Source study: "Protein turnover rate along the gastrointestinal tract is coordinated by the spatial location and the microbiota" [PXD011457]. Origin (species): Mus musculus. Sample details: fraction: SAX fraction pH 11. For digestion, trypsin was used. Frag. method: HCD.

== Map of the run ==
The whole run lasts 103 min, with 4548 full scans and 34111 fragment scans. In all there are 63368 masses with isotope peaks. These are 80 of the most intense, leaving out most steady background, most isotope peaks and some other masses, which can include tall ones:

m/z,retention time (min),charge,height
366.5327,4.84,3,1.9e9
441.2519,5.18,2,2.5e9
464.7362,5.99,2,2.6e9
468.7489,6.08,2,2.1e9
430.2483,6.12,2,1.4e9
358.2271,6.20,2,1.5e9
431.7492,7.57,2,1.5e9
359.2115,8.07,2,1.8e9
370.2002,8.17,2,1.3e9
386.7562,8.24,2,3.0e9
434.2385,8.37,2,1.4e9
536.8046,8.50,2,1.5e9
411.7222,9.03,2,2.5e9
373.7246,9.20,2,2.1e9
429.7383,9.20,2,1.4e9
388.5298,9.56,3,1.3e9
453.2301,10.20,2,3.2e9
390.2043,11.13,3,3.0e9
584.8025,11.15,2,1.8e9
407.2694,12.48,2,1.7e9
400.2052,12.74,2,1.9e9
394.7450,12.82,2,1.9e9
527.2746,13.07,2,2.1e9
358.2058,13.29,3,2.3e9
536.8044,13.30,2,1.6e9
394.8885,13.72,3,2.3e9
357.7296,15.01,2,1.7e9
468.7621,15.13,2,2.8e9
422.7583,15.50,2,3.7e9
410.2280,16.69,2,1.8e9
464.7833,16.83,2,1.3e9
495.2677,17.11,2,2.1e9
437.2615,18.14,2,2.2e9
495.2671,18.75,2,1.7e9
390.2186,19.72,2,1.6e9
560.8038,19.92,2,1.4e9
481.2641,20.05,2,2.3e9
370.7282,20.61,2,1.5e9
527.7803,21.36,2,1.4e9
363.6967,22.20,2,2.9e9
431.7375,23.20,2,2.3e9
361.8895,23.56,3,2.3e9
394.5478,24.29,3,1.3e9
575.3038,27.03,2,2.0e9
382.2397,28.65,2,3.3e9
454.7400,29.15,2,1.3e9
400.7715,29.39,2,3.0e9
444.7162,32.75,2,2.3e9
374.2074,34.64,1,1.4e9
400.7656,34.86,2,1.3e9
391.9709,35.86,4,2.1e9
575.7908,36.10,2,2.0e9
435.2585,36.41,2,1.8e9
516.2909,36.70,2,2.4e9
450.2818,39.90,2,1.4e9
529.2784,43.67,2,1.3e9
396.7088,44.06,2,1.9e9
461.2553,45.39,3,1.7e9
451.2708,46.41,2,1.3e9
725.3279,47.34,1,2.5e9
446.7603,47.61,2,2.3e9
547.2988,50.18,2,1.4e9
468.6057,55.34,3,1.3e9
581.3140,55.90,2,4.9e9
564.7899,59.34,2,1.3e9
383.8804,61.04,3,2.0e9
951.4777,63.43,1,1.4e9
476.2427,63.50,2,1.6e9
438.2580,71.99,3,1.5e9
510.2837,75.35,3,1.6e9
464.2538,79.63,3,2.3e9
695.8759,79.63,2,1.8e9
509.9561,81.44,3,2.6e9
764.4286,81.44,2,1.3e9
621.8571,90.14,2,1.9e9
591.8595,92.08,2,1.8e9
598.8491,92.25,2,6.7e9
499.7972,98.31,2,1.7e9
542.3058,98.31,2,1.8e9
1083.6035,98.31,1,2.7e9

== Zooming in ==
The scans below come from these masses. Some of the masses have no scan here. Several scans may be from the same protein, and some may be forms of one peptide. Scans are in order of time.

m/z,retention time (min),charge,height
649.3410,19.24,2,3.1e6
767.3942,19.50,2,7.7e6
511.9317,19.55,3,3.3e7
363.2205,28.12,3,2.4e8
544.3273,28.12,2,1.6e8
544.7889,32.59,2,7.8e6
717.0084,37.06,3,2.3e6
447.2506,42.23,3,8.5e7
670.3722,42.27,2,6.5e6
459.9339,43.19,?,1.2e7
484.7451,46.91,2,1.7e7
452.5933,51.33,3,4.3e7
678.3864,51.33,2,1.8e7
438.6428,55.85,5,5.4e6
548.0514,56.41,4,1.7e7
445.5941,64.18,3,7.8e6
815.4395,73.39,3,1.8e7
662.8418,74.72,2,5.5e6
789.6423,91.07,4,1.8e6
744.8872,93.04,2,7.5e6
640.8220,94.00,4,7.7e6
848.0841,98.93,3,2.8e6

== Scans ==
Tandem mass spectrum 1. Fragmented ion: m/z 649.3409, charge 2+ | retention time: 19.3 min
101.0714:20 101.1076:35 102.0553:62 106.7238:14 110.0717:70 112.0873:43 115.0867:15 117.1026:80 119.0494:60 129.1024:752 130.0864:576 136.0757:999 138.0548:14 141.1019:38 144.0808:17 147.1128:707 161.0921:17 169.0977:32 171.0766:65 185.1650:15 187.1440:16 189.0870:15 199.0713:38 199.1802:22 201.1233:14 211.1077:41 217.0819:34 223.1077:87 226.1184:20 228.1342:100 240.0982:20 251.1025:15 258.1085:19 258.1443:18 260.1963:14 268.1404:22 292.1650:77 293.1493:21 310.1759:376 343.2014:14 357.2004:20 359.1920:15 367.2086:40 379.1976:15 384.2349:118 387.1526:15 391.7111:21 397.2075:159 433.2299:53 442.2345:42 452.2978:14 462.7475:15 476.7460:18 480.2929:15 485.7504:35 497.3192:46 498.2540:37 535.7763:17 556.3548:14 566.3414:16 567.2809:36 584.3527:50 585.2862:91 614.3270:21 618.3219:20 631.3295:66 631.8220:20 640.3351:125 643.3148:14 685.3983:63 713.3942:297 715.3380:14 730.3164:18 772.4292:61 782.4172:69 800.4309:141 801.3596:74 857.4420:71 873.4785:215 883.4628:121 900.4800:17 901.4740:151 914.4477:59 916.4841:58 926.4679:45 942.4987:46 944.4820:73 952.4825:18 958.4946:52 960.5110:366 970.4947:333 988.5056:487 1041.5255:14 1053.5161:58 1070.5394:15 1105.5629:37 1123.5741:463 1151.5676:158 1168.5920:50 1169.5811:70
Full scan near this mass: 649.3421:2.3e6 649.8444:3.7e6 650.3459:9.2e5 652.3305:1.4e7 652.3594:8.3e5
Putative peptide: VQRLSESTSYK
Confidence in the match: confident, 99%
Other candidates: none
Source protein: Fibronectin type-III domain-containing protein 3A (Fndc3a, Q8BX90)
Fragment matches:
101.0714  immonium Q
101.1076  immonium K
102.0553  immonium E
112.0873  immonium R-NH3
129.1024  y1-H2O
130.0864  y1-NH3
136.0757  immonium Y
147.1128  y1
161.0921  internal-ST-CO
171.0766  internal-ST-H2O
189.0870  internal-ST
199.0713  internal-SE-H2O
201.1233  internal-LS
211.1077  b2-NH3
217.0819  internal-SE
223.1077  internal-SY-CO
228.1342  b2
251.1025  internal-SY
292.1650  y2-H2O
293.1493  y5++
310.1759  y2
357.2004  b6++
367.2086  b3-NH3
379.1976  y3-H2O
384.2349  b3
391.7111  b7-H2O++
397.2075  y3
442.2345  b8-H2O++
480.2929  b4-NH3
485.7504  b9-H2O++
497.3192  b4
498.2540  y4
535.7763  y9++
556.3548  a5
566.3414  b5-H2O
567.2809  y5-H2O
584.3527  b5
585.2862  y5
640.3351  p-H2O++
685.3983  a6
713.3942  b6
772.4292  a7
782.4172  b7-H2O
800.4309  b7
801.3596  y7
873.4785  a8
883.4628  b8-H2O
901.4740  b8
914.4477  y8
960.5110  a9
970.4947  b9-H2O
988.5056  b9
1053.5161  y9-NH3
1070.5394  y9
1123.5741  a10
1151.5676  b10

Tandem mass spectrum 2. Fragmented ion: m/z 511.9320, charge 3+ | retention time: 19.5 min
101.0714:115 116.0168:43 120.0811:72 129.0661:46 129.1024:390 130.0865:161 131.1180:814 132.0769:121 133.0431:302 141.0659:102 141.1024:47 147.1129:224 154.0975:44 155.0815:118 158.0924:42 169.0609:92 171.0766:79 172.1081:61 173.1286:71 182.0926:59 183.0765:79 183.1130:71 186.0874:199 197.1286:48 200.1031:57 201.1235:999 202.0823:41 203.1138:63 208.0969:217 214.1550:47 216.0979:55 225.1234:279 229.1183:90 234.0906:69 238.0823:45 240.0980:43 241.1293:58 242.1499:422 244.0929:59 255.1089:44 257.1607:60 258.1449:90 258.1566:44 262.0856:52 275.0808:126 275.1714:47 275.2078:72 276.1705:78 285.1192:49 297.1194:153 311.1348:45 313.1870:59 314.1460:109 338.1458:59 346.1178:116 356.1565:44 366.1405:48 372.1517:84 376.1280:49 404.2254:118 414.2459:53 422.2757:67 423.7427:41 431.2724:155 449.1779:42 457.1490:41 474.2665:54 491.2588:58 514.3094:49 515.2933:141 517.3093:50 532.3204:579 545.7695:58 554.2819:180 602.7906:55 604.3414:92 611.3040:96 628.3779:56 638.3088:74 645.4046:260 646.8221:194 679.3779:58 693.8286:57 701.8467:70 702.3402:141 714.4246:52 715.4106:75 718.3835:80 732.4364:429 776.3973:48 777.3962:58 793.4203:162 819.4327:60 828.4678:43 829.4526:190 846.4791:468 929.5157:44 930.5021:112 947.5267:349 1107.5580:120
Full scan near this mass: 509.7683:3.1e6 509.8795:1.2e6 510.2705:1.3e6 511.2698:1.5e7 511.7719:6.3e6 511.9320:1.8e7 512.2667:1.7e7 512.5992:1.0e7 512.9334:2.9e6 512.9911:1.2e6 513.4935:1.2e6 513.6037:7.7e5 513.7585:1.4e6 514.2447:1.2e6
Putative peptide: LQANC(cam)TNSITRQK
Confidence in the match: confident, 99%
Other candidates: none
Source protein: Transmembrane protein 120A (Tmem120a, Q8C1E7)
Fragment matches:
101.0714  immonium Q
129.1024  y1-H2O
130.0865  y1-NH3
133.0431  immonium C(cam)
147.1129  y1
158.0924  internal-AN-CO
172.1081  internal-QA-CO
173.1286  internal-SI-CO
183.1130  internal-SI-H2O
186.0874  internal-AN
200.1031  internal-QA
201.1235  internal-SI
202.0823  internal-NS
214.1550  a2
216.0979  internal-TN
225.1234  b2-NH3
234.0906  internal-C(cam)T-CO
242.1499  b2
257.1607  y2-H2O
258.1449  y2-NH3
258.1566  internal-TR
262.0856  internal-C(cam)T
275.0808  internal-NC(cam)
275.1714  y2
313.1870  b3
314.1460  internal-QAN
346.1178  internal-ANC(cam)
376.1280  internal-NC(cam)T
414.2459  y3-NH3
423.7427  y7++
431.2724  y3
474.2665  y8++
514.3094  y4-H2O
515.2933  y4-NH3
532.3204  y4
545.7695  y9-NH3++
554.2819  y9++
602.7906  y10-NH3++
611.3040  y10++
628.3779  y5-NH3
638.3088  y11-NH3++
645.4046  y5
646.8221  y11++
701.8467  y12-H2O++
702.3402  y12-NH3++
714.4246  y6-H2O
715.4106  y6-NH3
732.4364  y6
828.4678  y7-H2O
829.4526  y7-NH3
846.4791  y7
929.5157  y8-H2O
930.5021  y8-NH3
947.5267  y8
1107.5580  y9

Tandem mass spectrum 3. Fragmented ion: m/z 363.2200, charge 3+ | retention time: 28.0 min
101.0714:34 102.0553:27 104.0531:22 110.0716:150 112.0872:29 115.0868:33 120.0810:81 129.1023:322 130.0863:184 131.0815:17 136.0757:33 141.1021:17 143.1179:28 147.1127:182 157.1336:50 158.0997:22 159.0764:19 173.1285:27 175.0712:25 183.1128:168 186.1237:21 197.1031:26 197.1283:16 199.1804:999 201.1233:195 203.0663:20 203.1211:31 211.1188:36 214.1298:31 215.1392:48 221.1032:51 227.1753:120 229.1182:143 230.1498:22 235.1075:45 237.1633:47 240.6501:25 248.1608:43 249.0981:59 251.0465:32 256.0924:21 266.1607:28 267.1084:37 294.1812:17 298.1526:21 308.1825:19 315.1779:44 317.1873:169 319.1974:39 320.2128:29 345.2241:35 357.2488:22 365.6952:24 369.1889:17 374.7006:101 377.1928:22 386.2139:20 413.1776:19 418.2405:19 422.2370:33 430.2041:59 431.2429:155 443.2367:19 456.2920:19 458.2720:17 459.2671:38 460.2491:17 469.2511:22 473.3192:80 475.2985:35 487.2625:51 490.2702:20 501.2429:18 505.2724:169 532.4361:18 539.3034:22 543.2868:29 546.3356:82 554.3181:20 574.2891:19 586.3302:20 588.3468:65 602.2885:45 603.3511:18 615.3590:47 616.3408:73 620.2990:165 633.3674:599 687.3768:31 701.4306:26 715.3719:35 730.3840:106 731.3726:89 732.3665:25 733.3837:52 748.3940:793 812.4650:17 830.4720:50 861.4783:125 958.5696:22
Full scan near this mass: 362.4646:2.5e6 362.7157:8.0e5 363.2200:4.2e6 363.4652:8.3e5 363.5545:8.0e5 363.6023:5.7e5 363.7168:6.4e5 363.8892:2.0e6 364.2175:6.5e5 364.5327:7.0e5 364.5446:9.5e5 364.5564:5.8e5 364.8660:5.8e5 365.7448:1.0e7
Putative peptide: LILDSARATK
Confidence in the match: confident, 99%
Other candidates: none
Source protein: Transketolase (Tkt, P40142)
Fragment matches:
112.0872  immonium R-NH3
129.1023  y1-H2O
130.0863  y1-NH3
131.0815  internal-SA-CO
147.1127  y1
159.0764  internal-SA
175.0712  internal-DS-CO
199.1804  a2
201.1233  internal-LD-CO
203.0663  internal-DS
227.1753  b2
229.1182  internal-LD
230.1498  y2-H2O
248.1608  y2
308.1825  y6-H2O++
315.1779  internal-SAR
317.1873  y6++
319.1974  y3
365.6952  y7-H2O++
374.7006  y7++
386.2139  internal-SARA
422.2370  y8-H2O++
430.2041  internal-DSAR
431.2429  y8++
458.2720  y4-NH3
475.2985  y4
546.3356  y5
615.3590  y6-H2O
616.3408  y6-NH3
633.3674  y6
730.3840  y7-H2O
731.3726  y7-NH3
748.3940  y7
861.4783  y8

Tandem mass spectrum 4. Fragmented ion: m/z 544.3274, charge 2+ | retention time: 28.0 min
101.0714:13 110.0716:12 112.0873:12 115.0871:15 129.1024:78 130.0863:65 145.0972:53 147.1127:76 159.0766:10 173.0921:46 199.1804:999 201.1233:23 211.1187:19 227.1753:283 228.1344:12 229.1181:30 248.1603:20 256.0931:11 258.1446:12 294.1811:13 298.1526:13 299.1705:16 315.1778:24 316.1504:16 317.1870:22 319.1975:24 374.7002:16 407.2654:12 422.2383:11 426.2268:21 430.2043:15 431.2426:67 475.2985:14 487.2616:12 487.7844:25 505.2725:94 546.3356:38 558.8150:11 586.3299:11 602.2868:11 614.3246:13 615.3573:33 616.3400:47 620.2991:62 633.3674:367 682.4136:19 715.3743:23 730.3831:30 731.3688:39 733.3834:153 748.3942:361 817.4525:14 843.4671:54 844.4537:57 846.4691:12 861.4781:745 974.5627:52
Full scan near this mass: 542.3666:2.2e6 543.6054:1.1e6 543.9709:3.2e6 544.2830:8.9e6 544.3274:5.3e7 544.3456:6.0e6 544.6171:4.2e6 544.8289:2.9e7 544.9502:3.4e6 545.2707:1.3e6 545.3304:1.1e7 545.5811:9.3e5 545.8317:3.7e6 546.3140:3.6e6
Same neutral mass as scan 3, in a different charge state and at about the same time. Shared peaks include that scan's y4, y5, y6, y6++, y7, y7++, y8 and y8++.
Putative peptide: LILDSARATK
Confidence in the match: confident, 99%
Other candidates: none
Source protein: Transketolase (Tkt, P40142)
Fragment matches:
112.0873  immonium R-NH3
129.1024  y1-H2O
130.0863  y1-NH3
145.0972  internal-AT-CO
147.1127  y1
159.0766  internal-SA
173.0921  internal-AT
199.1804  a2
201.1233  internal-LD-CO
227.1753  b2
229.1181  internal-LD
248.1603  y2
315.1778  internal-SAR
316.1504  internal-LDS
317.1870  y6++
319.1975  y3
374.7002  y7++
422.2383  y8-H2O++
430.2043  internal-DSAR
431.2426  y8++
475.2985  y4
487.7844  y9++
546.3356  y5
615.3573  y6-H2O
616.3400  y6-NH3
633.3674  y6
730.3831  y7-H2O
731.3688  y7-NH3
748.3942  y7
843.4671  y8-H2O
844.4537  y8-NH3
861.4781  y8
974.5627  y9

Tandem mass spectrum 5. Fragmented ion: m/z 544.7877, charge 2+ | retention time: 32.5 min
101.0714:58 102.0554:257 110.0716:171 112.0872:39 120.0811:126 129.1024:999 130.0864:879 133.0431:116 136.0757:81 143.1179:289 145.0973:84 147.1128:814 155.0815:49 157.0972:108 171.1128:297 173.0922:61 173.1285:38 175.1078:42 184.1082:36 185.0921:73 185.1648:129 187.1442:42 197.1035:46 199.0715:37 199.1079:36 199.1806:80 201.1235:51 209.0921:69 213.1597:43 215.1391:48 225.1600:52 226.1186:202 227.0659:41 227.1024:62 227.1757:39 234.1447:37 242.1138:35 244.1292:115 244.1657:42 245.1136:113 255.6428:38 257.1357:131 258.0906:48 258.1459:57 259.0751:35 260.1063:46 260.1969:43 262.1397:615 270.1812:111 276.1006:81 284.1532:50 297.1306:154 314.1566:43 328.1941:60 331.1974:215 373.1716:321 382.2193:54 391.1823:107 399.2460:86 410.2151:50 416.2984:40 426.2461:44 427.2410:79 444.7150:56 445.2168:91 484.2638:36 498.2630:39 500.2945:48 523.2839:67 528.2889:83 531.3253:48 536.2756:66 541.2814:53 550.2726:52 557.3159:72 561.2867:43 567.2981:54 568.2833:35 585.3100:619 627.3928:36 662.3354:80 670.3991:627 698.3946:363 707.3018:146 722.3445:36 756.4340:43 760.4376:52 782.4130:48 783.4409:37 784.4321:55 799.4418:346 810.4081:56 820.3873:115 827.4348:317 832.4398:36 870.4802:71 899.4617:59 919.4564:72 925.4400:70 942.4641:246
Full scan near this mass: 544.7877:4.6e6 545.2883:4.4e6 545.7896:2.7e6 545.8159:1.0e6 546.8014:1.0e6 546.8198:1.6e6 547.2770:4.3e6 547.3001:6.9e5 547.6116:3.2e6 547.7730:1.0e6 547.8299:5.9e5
Putative peptide: (carb)-GRGITGIEDK
Confidence in the match: probable, 90%
Other candidates: none
Source protein: Transketolase (Tkt, P40142)
Fragment matches:
102.0554  immonium E
112.0872  immonium R-NH3
129.1024  y1-H2O
130.0864  y1-NH3
143.1179  internal-GI-CO
147.1128  y1
171.1128  internal-GI
187.1442  internal-IT-CO
215.1391  internal-IT
244.1292  y2-H2O
245.1136  y2-NH3
255.6428  b5-H2O++
257.1357  b2
262.1397  y2
284.1532  b6-H2O++
297.1306  b3-NH3
314.1566  b3
373.1716  y3-H2O
391.1823  y3
399.2460  a4
410.2151  b4-NH3
427.2410  b4
500.2945  a5
528.2889  b5
536.2756  p-NH3++
557.3159  a6
561.2867  y5
567.2981  b6-H2O
568.2833  b6-NH3
585.3100  b6
662.3354  y6
670.3991  a7
698.3946  b7
799.4418  a8
810.4081  b8-NH3
827.4348  b8
832.4398  y8
925.4400  b9-NH3
942.4641  b9

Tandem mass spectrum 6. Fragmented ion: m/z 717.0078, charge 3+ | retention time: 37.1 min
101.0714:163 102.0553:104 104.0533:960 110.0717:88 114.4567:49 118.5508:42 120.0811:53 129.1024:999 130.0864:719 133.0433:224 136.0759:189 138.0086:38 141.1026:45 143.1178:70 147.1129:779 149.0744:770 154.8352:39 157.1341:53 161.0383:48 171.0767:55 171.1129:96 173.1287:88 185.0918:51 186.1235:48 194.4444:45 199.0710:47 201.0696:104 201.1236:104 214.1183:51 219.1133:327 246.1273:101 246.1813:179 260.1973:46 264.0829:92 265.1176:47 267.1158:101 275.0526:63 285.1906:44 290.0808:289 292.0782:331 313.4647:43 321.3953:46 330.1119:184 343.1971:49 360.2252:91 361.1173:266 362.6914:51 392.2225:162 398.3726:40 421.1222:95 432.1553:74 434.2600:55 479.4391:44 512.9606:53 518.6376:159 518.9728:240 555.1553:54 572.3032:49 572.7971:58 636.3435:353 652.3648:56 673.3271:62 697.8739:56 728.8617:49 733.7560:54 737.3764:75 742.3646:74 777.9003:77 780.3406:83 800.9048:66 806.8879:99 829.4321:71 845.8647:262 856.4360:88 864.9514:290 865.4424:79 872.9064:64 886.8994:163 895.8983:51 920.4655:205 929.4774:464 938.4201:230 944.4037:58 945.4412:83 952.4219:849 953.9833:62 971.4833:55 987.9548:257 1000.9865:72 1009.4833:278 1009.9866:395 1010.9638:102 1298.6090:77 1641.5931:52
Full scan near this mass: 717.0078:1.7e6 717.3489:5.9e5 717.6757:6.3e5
Putative peptide: MC(cam)EAAISDRQRDQEVNVK
Confidence in the match: confident, 99%
Other candidates: none
Source protein: MARVEL domain-containing protein 2 (Marveld2, Q3UZP0)
Fragment matches:
101.0714  immonium Q
102.0553  immonium E
104.0533  immonium M
129.1024  y1-H2O
130.0864  y1-NH3
133.0433  immonium C(cam)
147.1129  y1
173.1287  internal-IS-CO
186.1235  internal-VN-CO
201.1236  internal-IS
214.1183  internal-VN
246.1813  y2
264.0829  a2
290.0808  internal-C(cam)E
292.0782  b2
343.1971  y3-NH3
360.2252  y3
361.1173  internal-C(cam)EA
421.1222  b3
432.1553  internal-C(cam)EAA
636.3435  y10++
673.3271  y17+++
728.8617  y12-NH3++
737.3764  y12++
829.4321  y14++
845.8647  b14++
856.4360  y15-NH3++
864.9514  y15++
886.8994  b15-NH3++
920.4655  y16-H2O++
929.4774  y16++
952.4219  b16++
1000.9865  y17-NH3++
1009.4833  y17++
1009.9866  y17++ M+1

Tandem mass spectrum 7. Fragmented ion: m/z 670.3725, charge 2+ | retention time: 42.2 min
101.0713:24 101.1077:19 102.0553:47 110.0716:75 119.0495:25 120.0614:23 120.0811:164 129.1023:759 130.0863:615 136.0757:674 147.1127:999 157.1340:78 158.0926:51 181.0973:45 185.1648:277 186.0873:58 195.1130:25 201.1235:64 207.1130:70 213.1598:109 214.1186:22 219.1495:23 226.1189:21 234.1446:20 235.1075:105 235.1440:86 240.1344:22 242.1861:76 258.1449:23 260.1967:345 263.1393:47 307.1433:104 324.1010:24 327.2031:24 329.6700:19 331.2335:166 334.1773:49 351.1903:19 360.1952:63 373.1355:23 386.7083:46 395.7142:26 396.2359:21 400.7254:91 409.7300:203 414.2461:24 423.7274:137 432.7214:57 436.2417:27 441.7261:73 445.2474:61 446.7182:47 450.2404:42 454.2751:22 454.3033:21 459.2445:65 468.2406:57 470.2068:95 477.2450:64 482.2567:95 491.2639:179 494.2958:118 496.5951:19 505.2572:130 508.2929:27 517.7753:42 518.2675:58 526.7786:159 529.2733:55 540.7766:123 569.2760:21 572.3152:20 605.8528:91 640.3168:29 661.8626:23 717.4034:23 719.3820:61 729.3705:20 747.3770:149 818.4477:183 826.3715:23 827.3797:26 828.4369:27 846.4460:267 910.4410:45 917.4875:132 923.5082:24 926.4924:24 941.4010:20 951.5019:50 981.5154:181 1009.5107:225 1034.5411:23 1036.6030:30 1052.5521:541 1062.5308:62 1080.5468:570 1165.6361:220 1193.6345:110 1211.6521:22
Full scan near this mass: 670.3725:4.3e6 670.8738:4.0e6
Putative peptide: EKRDAFVYAIK
Confidence in the match: confident, 99%
Other candidates: none
Source protein: Transmembrane 9 superfamily member 3 (Tm9sf3, Q9ET30)
Fragment matches:
101.1077  immonium K
102.0553  a1
120.0811  immonium F
129.1023  y1-H2O
130.0863  y1-NH3
136.0757  immonium Y
147.1127  y1
207.1130  internal-YA-CO
235.1075  internal-YA
235.1440  internal-VY-CO
240.1344  b2-H2O
242.1861  y2-H2O
258.1449  b2
260.1967  y2
263.1393  internal-VY
331.2335  y3
334.1773  internal-VYA
396.2359  b3-H2O
414.2461  b3
423.7274  b7++
494.2958  y4
505.2572  b8++
529.2733  b4
540.7766  b9++
605.8528  y10++
661.8626  p-NH3++
719.3820  a6
729.3705  b6-H2O
747.3770  b6
818.4477  a7
828.4369  b7-H2O
846.4460  b7
926.4924  y8
981.5154  a8
1009.5107  b8
1052.5521  a9
1062.5308  b9-H2O
1080.5468  b9
1165.6361  a10
1193.6345  b10
Likely also present: LVNADGEAVYC(cam)K (2+, m/z 669.82): b2 213.1598, y2 307.1433, b3 327.2031, y3 470.2068, y4 569.2760, y5 640.3168, y7 826.3715, y8 941.4010

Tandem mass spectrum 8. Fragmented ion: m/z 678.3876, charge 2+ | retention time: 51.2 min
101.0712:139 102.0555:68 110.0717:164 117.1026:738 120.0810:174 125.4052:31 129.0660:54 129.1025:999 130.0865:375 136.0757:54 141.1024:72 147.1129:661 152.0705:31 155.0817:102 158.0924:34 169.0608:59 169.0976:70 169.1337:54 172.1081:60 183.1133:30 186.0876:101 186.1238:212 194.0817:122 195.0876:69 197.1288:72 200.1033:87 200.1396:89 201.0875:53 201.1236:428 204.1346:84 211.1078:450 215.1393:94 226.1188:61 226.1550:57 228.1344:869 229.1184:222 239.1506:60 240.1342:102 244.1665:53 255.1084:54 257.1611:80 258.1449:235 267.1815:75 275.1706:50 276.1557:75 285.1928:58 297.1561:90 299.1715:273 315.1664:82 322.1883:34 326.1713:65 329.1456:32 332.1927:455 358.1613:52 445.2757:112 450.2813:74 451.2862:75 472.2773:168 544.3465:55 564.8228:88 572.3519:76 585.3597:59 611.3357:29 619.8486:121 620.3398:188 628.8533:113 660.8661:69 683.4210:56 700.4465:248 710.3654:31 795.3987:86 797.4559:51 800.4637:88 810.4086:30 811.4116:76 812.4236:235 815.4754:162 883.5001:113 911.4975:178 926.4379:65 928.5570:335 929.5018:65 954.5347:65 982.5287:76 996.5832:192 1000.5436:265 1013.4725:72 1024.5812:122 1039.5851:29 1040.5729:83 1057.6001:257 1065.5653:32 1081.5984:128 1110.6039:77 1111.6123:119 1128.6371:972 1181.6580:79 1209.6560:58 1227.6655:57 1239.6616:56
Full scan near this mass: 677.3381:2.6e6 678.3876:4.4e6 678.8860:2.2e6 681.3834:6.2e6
Putative peptide: VQAEIDRVIGQK
Confidence in the match: confident, 99%
Other candidates: none
Source protein: Cytochrome P450 2J6 (Cyp2j6, O54750)
Fragment matches:
101.0712  immonium Q
102.0555  immonium E
129.1025  y1-H2O
130.0865  y1-NH3
147.1129  y1
158.0924  internal-GQ-CO
172.1081  internal-QA-CO
186.0876  internal-GQ
200.1033  internal-QA
200.1396  a2
201.0875  internal-AE
201.1236  internal-ID-CO
211.1078  b2-NH3
228.1344  b2
229.1184  internal-ID
257.1611  y2-H2O
258.1449  y2-NH3
275.1706  y2
299.1715  b3
315.1664  y3-NH3
329.1456  internal-QAE
332.1927  y3
358.1613  internal-EID
445.2757  y4
544.3465  y5
564.8228  y10++
619.8486  y11-H2O++
620.3398  y11-NH3++
628.8533  y11++
683.4210  y6-NH3
700.4465  y6
795.3987  b7-NH3
797.4559  y7-H2O
812.4236  b7
815.4754  y7
883.5001  a8
911.4975  b8
928.5570  y8
996.5832  a9
1024.5812  b9
1039.5851  y9-H2O
1040.5729  y9-NH3
1057.6001  y9
1081.5984  b10
1111.6123  y10-NH3
1128.6371  y10
1181.6580  a11
1209.6560  b11
1239.6616  y11-NH3

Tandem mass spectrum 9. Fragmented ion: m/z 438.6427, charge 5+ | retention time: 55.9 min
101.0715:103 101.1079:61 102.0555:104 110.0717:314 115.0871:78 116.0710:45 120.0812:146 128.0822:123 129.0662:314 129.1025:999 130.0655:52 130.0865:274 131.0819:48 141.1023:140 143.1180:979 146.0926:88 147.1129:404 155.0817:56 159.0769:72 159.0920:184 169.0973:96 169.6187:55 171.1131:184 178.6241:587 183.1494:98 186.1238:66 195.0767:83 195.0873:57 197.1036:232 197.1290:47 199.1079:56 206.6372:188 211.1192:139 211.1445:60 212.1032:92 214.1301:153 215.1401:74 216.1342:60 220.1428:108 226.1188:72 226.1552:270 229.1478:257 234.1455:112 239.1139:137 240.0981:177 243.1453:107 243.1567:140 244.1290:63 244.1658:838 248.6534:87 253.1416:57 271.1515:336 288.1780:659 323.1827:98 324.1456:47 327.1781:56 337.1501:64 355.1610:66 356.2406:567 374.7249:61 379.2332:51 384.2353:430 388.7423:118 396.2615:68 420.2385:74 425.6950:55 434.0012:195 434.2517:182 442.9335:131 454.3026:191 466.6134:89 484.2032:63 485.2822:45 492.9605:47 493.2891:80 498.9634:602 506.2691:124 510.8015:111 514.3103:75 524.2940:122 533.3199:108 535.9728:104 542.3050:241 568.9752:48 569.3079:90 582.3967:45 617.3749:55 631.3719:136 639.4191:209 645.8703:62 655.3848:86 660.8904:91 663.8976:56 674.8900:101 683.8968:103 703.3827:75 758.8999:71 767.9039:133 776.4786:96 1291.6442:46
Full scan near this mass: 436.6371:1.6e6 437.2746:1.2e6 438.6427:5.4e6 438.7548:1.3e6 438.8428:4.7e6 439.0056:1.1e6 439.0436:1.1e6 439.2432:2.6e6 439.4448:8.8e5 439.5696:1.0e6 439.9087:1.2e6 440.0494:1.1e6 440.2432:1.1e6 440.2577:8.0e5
Putative peptide: GRGITGIEDKEAWHGKPLPK
Confidence in the match: confident, 99%
Other candidates: none
Source protein: Transketolase (Tkt, P40142)
Fragment matches:
101.1079  immonium K
102.0555  immonium E
110.0717  immonium H
129.1025  y1-H2O
130.0865  y1-NH3
147.1129  y1
159.0920  immonium W
197.1036  b2-NH3
214.1301  b2
226.1552  y2-H2O
243.1453  b5++
243.1567  a3
244.1658  y2
253.1416  b3-H2O
271.1515  b3
323.1827  internal-HGK
356.2406  a4
384.2353  b4
388.7423  y7++
396.2615  internal-GKPL
420.2385  internal-HGKP
454.3026  y4
485.2822  b5
514.3103  a6
524.2940  b6-H2O
542.3050  b6
568.9752  y15+++
569.3079  y15+++ M+1
582.3967  y5
639.4191  y6
645.8703  y11++
655.3848  b7
703.3827  y12++
758.8999  y13-H2O++
767.9039  y13++
776.4786  y7

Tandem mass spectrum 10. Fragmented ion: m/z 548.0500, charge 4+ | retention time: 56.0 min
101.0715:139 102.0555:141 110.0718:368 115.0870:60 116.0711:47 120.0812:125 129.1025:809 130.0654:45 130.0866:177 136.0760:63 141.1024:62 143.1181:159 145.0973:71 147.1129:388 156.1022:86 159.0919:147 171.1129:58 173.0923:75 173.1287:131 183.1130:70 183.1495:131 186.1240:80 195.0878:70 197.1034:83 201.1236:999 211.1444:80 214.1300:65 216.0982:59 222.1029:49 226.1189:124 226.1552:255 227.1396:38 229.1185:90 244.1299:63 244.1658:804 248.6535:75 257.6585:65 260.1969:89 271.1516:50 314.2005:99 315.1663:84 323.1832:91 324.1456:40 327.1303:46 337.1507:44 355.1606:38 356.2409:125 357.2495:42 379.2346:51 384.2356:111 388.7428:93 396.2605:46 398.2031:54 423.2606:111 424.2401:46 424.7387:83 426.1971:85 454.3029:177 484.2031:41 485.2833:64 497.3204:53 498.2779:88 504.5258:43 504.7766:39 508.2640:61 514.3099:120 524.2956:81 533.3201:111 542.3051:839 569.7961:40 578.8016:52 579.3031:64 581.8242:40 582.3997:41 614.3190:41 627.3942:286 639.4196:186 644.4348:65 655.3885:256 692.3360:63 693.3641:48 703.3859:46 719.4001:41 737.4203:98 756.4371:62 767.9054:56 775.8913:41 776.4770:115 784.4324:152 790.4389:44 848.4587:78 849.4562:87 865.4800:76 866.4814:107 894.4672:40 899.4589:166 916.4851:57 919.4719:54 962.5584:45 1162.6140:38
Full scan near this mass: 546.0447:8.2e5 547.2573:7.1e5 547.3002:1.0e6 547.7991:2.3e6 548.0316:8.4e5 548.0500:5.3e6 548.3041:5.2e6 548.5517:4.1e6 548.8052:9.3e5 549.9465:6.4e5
The same neutral mass as scan 9, in a different charge state and at about the same time. Recurring here: that scan's y2, y4, y5, y6, y7, y7++, y12++ and y13++.
Putative peptide: GRGITGIEDKEAWHGKPLPK
Confidence in the match: confident, 99%
Other candidates: none
Source protein: Transketolase (Tkt, P40142)
Fragment matches:
102.0555  immonium E
110.0718  immonium H
129.1025  y1-H2O
130.0866  y1-NH3
143.1181  internal-GI-CO
147.1129  y1
159.0919  immonium W
171.1129  internal-GI
183.1495  internal-PL-CO
186.1240  internal-GK
195.0878  internal-HG
197.1034  b2-NH3
211.1444  internal-PL
214.1300  b2
226.1552  y2-H2O
227.1396  y2-NH3
244.1299  internal-DK
244.1658  y2
271.1516  b3
323.1832  internal-HGK
324.1456  internal-WH
356.2409  a4
357.2495  y3
384.2356  b4
388.7428  y7++
396.2605  internal-GKPL
454.3029  y4
485.2833  b5
514.3099  a6
524.2956  b6-H2O
542.3051  b6
569.7961  b11-H2O++
578.8016  b11++
579.3031  b16+++
581.8242  y10++
582.3997  y5
614.3190  b12++
627.3942  a7
639.4196  y6
655.3885  b7
703.3859  y12++
756.4371  a8
767.9054  y13++
775.8913  b14++
776.4770  y7
784.4324  b8
899.4589  b9
962.5584  y8

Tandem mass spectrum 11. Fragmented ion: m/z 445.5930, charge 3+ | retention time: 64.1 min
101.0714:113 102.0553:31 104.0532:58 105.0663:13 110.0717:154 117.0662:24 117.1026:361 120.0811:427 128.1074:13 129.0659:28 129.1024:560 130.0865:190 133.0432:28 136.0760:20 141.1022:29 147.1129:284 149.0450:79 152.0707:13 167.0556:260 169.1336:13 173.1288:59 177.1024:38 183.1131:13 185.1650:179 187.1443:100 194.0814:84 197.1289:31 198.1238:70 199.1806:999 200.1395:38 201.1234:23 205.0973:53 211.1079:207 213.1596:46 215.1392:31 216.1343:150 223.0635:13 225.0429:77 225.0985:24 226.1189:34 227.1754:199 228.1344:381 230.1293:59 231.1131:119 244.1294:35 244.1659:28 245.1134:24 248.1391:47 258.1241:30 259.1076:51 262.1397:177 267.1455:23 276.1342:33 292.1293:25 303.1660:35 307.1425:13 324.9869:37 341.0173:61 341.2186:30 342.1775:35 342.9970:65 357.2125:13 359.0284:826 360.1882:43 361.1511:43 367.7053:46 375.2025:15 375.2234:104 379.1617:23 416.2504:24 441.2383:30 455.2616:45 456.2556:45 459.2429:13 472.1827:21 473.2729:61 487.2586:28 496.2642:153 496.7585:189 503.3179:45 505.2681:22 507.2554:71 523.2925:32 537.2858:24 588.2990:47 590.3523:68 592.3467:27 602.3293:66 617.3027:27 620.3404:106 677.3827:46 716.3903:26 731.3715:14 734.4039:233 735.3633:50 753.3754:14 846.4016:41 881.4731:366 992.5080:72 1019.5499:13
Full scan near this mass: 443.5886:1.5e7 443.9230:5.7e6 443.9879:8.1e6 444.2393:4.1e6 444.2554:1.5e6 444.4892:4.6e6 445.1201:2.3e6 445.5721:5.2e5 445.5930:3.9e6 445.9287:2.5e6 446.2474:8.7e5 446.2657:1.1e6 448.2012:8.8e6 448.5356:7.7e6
Putative peptide: LIVQFGSSKIDK
Confidence in the match: confident, 99%
Other candidates: none
Source protein: Tryptophan--tRNA ligase, cytoplasmic (Wars1, P32921)
Fragment matches:
101.0714  immonium Q
120.0811  immonium F
129.1024  y1-H2O
130.0865  y1-NH3
147.1129  y1
199.1806  a2
227.1754  b2
244.1294  y2-H2O
245.1134  y2-NH3
262.1397  y2
292.1293  internal-FGS
303.1660  internal-SSK
341.2186  internal-IVQ
357.2125  y3-H2O
360.1882  internal-GSSK
367.7053  y7++
375.2025  internal-VQF
375.2234  y3
379.1617  internal-FGSS
416.2504  internal-SSKI
441.2383  y8++
496.2642  y9-H2O++
496.7585  y9-NH3++
503.3179  y4
505.2681  y9++
590.3523  y5
677.3827  y6
716.3903  y7-H2O
734.4039  y7
881.4731  y8
992.5080  y9-NH3

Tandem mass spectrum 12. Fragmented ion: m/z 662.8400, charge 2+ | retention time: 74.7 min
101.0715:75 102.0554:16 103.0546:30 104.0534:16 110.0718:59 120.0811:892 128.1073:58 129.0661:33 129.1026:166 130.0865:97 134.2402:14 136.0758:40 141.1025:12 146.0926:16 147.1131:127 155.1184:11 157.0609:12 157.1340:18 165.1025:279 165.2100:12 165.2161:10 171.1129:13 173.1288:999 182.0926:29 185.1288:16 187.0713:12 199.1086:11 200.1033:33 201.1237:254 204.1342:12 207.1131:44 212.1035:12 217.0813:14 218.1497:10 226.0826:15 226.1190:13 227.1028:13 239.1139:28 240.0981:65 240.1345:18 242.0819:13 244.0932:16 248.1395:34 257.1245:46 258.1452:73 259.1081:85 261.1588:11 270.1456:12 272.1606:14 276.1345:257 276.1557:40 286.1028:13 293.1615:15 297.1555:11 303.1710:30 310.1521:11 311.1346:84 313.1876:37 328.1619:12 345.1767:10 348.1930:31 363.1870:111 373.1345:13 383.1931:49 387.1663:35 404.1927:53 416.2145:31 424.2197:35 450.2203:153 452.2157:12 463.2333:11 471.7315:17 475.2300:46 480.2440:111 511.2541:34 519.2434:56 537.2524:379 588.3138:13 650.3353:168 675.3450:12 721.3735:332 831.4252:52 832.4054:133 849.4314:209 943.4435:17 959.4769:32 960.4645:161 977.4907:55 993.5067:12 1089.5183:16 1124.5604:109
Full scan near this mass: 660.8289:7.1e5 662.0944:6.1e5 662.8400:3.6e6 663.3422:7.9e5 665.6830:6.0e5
Putative peptide: SIFQQAISSSEK
Confidence in the match: confident, 99%
Other candidates: none
Source protein: Cystic fibrosis transmembrane conductance regulator (Cftr, P26361)
Fragment matches:
101.0715  immonium Q
102.0554  immonium E
120.0811  immonium F
129.1026  y1-H2O
130.0865  y1-NH3
147.1131  y1
157.1340  internal-AI-CO
173.1288  a2
185.1288  internal-AI
200.1033  internal-QA
201.1237  b2
217.0813  internal-SE
248.1395  internal-FQ-CO
257.1245  internal-QQ
258.1452  y2-H2O
261.1588  internal-IF
272.1606  internal-AIS
276.1345  internal-FQ
276.1557  y2
313.1876  internal-QAI
328.1619  internal-QQA
345.1767  y3-H2O
348.1930  b3
363.1870  y3
404.1927  internal-FQQ
416.2145  y8-H2O++
450.2203  y4
475.2300  internal-FQQA
480.2440  y9-H2O++
519.2434  y5-H2O
537.2524  y5
650.3353  y6
675.3450  b6
721.3735  y7
831.4252  y8-H2O
832.4054  y8-NH3
849.4314  y8
959.4769  y9-H2O
960.4645  y9-NH3
977.4907  y9
1124.5604  y10

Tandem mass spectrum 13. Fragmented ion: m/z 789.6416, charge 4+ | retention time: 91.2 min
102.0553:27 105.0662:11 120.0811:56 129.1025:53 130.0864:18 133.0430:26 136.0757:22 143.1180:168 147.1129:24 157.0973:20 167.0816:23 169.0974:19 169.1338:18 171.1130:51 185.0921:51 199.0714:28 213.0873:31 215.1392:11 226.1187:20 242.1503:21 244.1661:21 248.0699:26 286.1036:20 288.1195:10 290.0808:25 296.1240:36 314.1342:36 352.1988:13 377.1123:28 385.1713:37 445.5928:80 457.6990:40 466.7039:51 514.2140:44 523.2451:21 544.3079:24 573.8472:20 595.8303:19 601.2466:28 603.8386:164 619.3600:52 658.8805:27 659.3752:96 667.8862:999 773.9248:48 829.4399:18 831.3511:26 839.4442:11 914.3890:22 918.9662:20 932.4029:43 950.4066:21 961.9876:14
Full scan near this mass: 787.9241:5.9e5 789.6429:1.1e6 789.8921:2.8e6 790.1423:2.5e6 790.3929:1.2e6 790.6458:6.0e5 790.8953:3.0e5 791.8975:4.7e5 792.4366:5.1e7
Putative peptide: GIPSEAESFTTLSC(cam)EPDPPNAPRIANRTK
Confidence in the match: possible, 60%
Other candidates: none
Source protein: Fibronectin type-III domain-containing protein 3A (Fndc3a, Q8BX90), if the peptide is right
Fragment matches:
102.0553  immonium E
120.0811  immonium F
129.1025  y1-H2O
130.0864  y1-NH3
133.0430  immonium C(cam)
143.1180  a2
147.1129  y1
157.0973  internal-PS-CO
167.0816  internal-PS-H2O
169.0974  internal-AP
171.1130  b2
185.0921  internal-PS
213.0873  internal-PD
215.1392  internal-TL
248.0699  internal-SC(cam)
288.1195  internal-SEA
290.0808  internal-C(cam)E
296.1240  internal-PSE-H2O
314.1342  internal-PSE
377.1123  internal-SC(cam)E
385.1713  internal-PSEA
445.5928  y12+++
514.2140  internal-PSEAE
601.2466  internal-PSEAES
619.3600  y11++
658.8805  y12-H2O++
659.3752  y12-NH3++
667.8862  y12++
773.9248  y14++
829.4399  y15-H2O++
961.9876  y17++

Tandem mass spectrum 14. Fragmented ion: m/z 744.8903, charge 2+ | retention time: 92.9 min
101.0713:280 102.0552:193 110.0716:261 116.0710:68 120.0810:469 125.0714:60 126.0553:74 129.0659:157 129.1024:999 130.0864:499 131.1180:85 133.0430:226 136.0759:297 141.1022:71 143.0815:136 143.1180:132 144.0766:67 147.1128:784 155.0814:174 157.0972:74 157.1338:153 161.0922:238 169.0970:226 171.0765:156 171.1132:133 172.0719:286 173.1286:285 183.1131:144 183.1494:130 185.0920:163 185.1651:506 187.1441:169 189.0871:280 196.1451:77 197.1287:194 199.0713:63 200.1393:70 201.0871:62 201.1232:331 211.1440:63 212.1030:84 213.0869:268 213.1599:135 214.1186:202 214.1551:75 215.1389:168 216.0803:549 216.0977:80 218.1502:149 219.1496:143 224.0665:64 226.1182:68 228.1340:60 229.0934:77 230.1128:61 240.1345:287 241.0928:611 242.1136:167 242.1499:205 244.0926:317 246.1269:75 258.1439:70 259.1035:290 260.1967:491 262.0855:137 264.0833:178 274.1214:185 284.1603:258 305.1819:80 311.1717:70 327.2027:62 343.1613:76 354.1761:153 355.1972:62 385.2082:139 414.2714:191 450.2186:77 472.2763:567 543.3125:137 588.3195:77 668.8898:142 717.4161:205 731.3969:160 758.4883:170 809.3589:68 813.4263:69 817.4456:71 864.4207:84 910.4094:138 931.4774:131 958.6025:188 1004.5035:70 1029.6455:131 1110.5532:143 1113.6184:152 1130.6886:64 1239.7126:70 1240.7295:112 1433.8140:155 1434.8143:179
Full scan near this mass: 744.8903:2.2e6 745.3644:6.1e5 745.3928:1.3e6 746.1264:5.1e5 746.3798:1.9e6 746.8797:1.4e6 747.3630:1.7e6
Putative peptide: NGSILC(cam)LSTAPDLK
Confidence in the match: confident, 99%
Other candidates: none
Source protein: Engulfment and cell motility protein 3 (Elmo3, Q8BYZ7)
Fragment matches:
129.1024  y1-H2O
130.0864  y1-NH3
133.0430  immonium C(cam)
144.0766  a2
147.1128  y1
172.0719  b2
240.1345  internal-GSI-H2O
241.0928  b3-H2O
258.1439  internal-GSI
259.1035  b3
260.1967  y2
354.1761  b4-H2O
472.2763  y4
543.3125  y5
731.3969  y7
1004.5035  y9

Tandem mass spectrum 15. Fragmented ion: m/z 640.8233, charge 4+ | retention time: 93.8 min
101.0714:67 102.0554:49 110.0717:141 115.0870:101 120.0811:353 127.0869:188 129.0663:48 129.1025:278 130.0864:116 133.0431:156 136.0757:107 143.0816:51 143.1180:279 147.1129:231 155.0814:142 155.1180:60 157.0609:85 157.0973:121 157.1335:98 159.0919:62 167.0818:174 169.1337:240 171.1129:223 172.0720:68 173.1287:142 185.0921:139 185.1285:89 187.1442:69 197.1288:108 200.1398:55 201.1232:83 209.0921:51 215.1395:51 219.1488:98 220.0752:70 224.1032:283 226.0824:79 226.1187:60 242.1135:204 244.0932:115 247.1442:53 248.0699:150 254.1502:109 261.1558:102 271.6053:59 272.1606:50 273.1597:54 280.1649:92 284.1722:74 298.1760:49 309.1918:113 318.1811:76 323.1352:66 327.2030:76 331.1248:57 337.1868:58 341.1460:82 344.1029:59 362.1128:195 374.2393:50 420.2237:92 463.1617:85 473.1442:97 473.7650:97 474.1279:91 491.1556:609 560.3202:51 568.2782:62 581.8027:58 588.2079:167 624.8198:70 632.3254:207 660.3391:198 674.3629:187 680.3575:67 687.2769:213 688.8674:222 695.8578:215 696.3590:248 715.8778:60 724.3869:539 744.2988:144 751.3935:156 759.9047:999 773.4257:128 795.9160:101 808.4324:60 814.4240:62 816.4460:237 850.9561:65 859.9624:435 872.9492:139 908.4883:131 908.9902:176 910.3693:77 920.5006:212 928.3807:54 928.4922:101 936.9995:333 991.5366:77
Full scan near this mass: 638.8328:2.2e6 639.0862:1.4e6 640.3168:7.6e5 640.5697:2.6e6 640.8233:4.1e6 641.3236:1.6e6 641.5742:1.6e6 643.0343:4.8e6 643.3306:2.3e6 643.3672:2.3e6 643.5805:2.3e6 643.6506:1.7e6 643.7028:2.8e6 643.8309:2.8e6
Putative peptide: C(cam)SNEPVGPSIAALTSEERTRWAK isolated at M+1
Confidence in the match: confident, 99%
Other candidates: none
Source protein: Peroxisomal carnitine O-octanoyltransferase (Crot, Q9DC50)
Fragment matches:
102.0554  immonium E
115.0870  internal-AA-CO
127.0869  internal-GP-CO
129.1025  y1-H2O
130.0864  y1-NH3
133.0431  a1
143.0816  internal-AA
147.1129  y1
155.0814  internal-GP
157.0973  internal-VG
157.1335  internal-IA-CO
159.0919  immonium W
167.0818  internal-PS-H2O
169.1337  internal-PV-CO
185.0921  internal-PS
185.1285  internal-IA
187.1442  internal-LT-CO
197.1288  internal-PV
200.1398  y2-H2O
201.1232  y2-NH3
215.1395  internal-LT
220.0752  a2
224.1032  internal-GPS-H2O
226.0824  internal-NE-H2O
242.1135  internal-GPS
244.0932  internal-NE
248.0699  b2
254.1502  internal-PVG
272.1606  internal-SIA
280.1649  internal-PSI-H2O
298.1760  internal-PSI
323.1352  internal-NEP-H2O
331.1248  internal-SNE
341.1460  internal-NEP
344.1029  b3-H2O
362.1128  b3
463.1617  a4
473.1442  b4-H2O
473.7650  y7++
474.1279  b4-NH3
491.1556  b4
581.8027  y9++
588.2079  b5
632.3254  y10++
680.3575  y11-NH3++
687.2769  b6
688.8674  y11++
715.8778  y12-NH3++
724.3869  y12++
744.2988  b7
751.3935  y13-NH3++
759.9047  y13++
816.4460  y14++
850.9561  y15-H2O++
859.9624  y15++
908.4883  y16++
908.9902  y16++ M+1
910.3693  b9-H2O
928.3807  b9
928.4922  y17-NH3++
936.9995  y17++

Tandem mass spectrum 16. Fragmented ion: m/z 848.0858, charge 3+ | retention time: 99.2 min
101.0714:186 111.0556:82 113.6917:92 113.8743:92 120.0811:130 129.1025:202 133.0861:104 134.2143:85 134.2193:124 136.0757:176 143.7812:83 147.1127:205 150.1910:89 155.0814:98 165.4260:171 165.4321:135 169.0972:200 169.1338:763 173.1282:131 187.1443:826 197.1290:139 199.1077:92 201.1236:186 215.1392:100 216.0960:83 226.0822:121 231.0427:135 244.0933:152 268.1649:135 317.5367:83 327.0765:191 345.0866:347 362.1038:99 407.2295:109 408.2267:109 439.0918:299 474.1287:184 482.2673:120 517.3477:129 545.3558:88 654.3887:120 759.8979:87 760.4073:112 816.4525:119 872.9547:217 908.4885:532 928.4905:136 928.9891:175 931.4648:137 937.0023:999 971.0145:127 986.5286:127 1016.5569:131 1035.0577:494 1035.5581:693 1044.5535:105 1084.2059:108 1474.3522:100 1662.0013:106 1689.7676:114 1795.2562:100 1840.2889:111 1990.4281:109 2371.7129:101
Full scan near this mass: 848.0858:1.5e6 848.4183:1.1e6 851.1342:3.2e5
Putative peptide: C(pyrocam)SNEPVGPSIAALTSEERTRWAK
Confidence in the match: possible, 40%
Other candidates: none
Source protein: Peroxisomal carnitine O-octanoyltransferase (Crot, Q9DC50), if the peptide is right
Fragment matches:
129.1025  y1-H2O
147.1127  y1
201.1236  y2-NH3
231.0427  b2
327.0765  b3-H2O
345.0866  b3
474.1287  b4
759.8979  y13++
816.4525  y14++
908.4885  y16++
928.4905  y17-NH3++
928.9891  y17-NH3++ M+1
937.0023  y17++
986.5286  y18++
1035.0577  y19++
1035.5581  y19++ M+1

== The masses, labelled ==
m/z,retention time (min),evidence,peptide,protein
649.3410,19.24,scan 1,VQRLSESTSYK,Fndc3a
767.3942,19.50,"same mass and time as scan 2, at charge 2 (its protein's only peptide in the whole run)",LQANC(cam)TNSITRQK,Tmem120a (rests on one peptide)
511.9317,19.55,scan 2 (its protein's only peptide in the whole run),LQANC(cam)TNSITRQK,Tmem120a (rests on one peptide)
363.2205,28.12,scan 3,LILDSARATK,Tkt
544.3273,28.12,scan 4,LILDSARATK,Tkt
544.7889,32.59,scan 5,(carb)-GRGITGIEDK,Tkt
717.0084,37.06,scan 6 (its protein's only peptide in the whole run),MC(cam)EAAISDRQRDQEVNVK,Marveld2 (rests on one peptide)
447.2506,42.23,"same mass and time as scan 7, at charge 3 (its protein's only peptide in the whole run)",EKRDAFVYAIK,Tm9sf3 (rests on one peptide)
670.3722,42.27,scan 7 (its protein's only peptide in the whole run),EKRDAFVYAIK,Tm9sf3 (rests on one peptide)
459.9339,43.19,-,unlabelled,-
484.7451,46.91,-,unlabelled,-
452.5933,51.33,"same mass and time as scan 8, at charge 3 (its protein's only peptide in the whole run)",VQAEIDRVIGQK,Cyp2j6 (rests on one peptide)
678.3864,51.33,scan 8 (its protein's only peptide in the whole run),VQAEIDRVIGQK,Cyp2j6 (rests on one peptide)
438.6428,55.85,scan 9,GRGITGIEDKEAWHGKPLPK,Tkt
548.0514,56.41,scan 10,GRGITGIEDKEAWHGKPLPK,Tkt
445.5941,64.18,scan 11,LIVQFGSSKIDK,Wars1
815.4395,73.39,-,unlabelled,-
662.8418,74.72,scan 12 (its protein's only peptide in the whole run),SIFQQAISSSEK,Cftr (rests on one peptide)
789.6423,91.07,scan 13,GIPSEAESFTTLSC(cam)EPDPPNAPRIANRTK (uncertain),"Fndc3a, if the peptide is right"
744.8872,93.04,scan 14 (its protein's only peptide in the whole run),NGSILC(cam)LSTAPDLK,Elmo3 (rests on one peptide)
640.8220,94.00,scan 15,C(cam)SNEPVGPSIAALTSEERTRWAK isolated at M+1,Crot
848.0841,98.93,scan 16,C(pyrocam)SNEPVGPSIAALTSEERTRWAK (only a guess),"Crot, if the peptide is right"

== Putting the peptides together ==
- Scans 3, 4, 5, 9 and 10: 3 peptides of Transketolase (Tkt, P40142). These scans cover residues 245-264 and 544-553 of its 623 residues.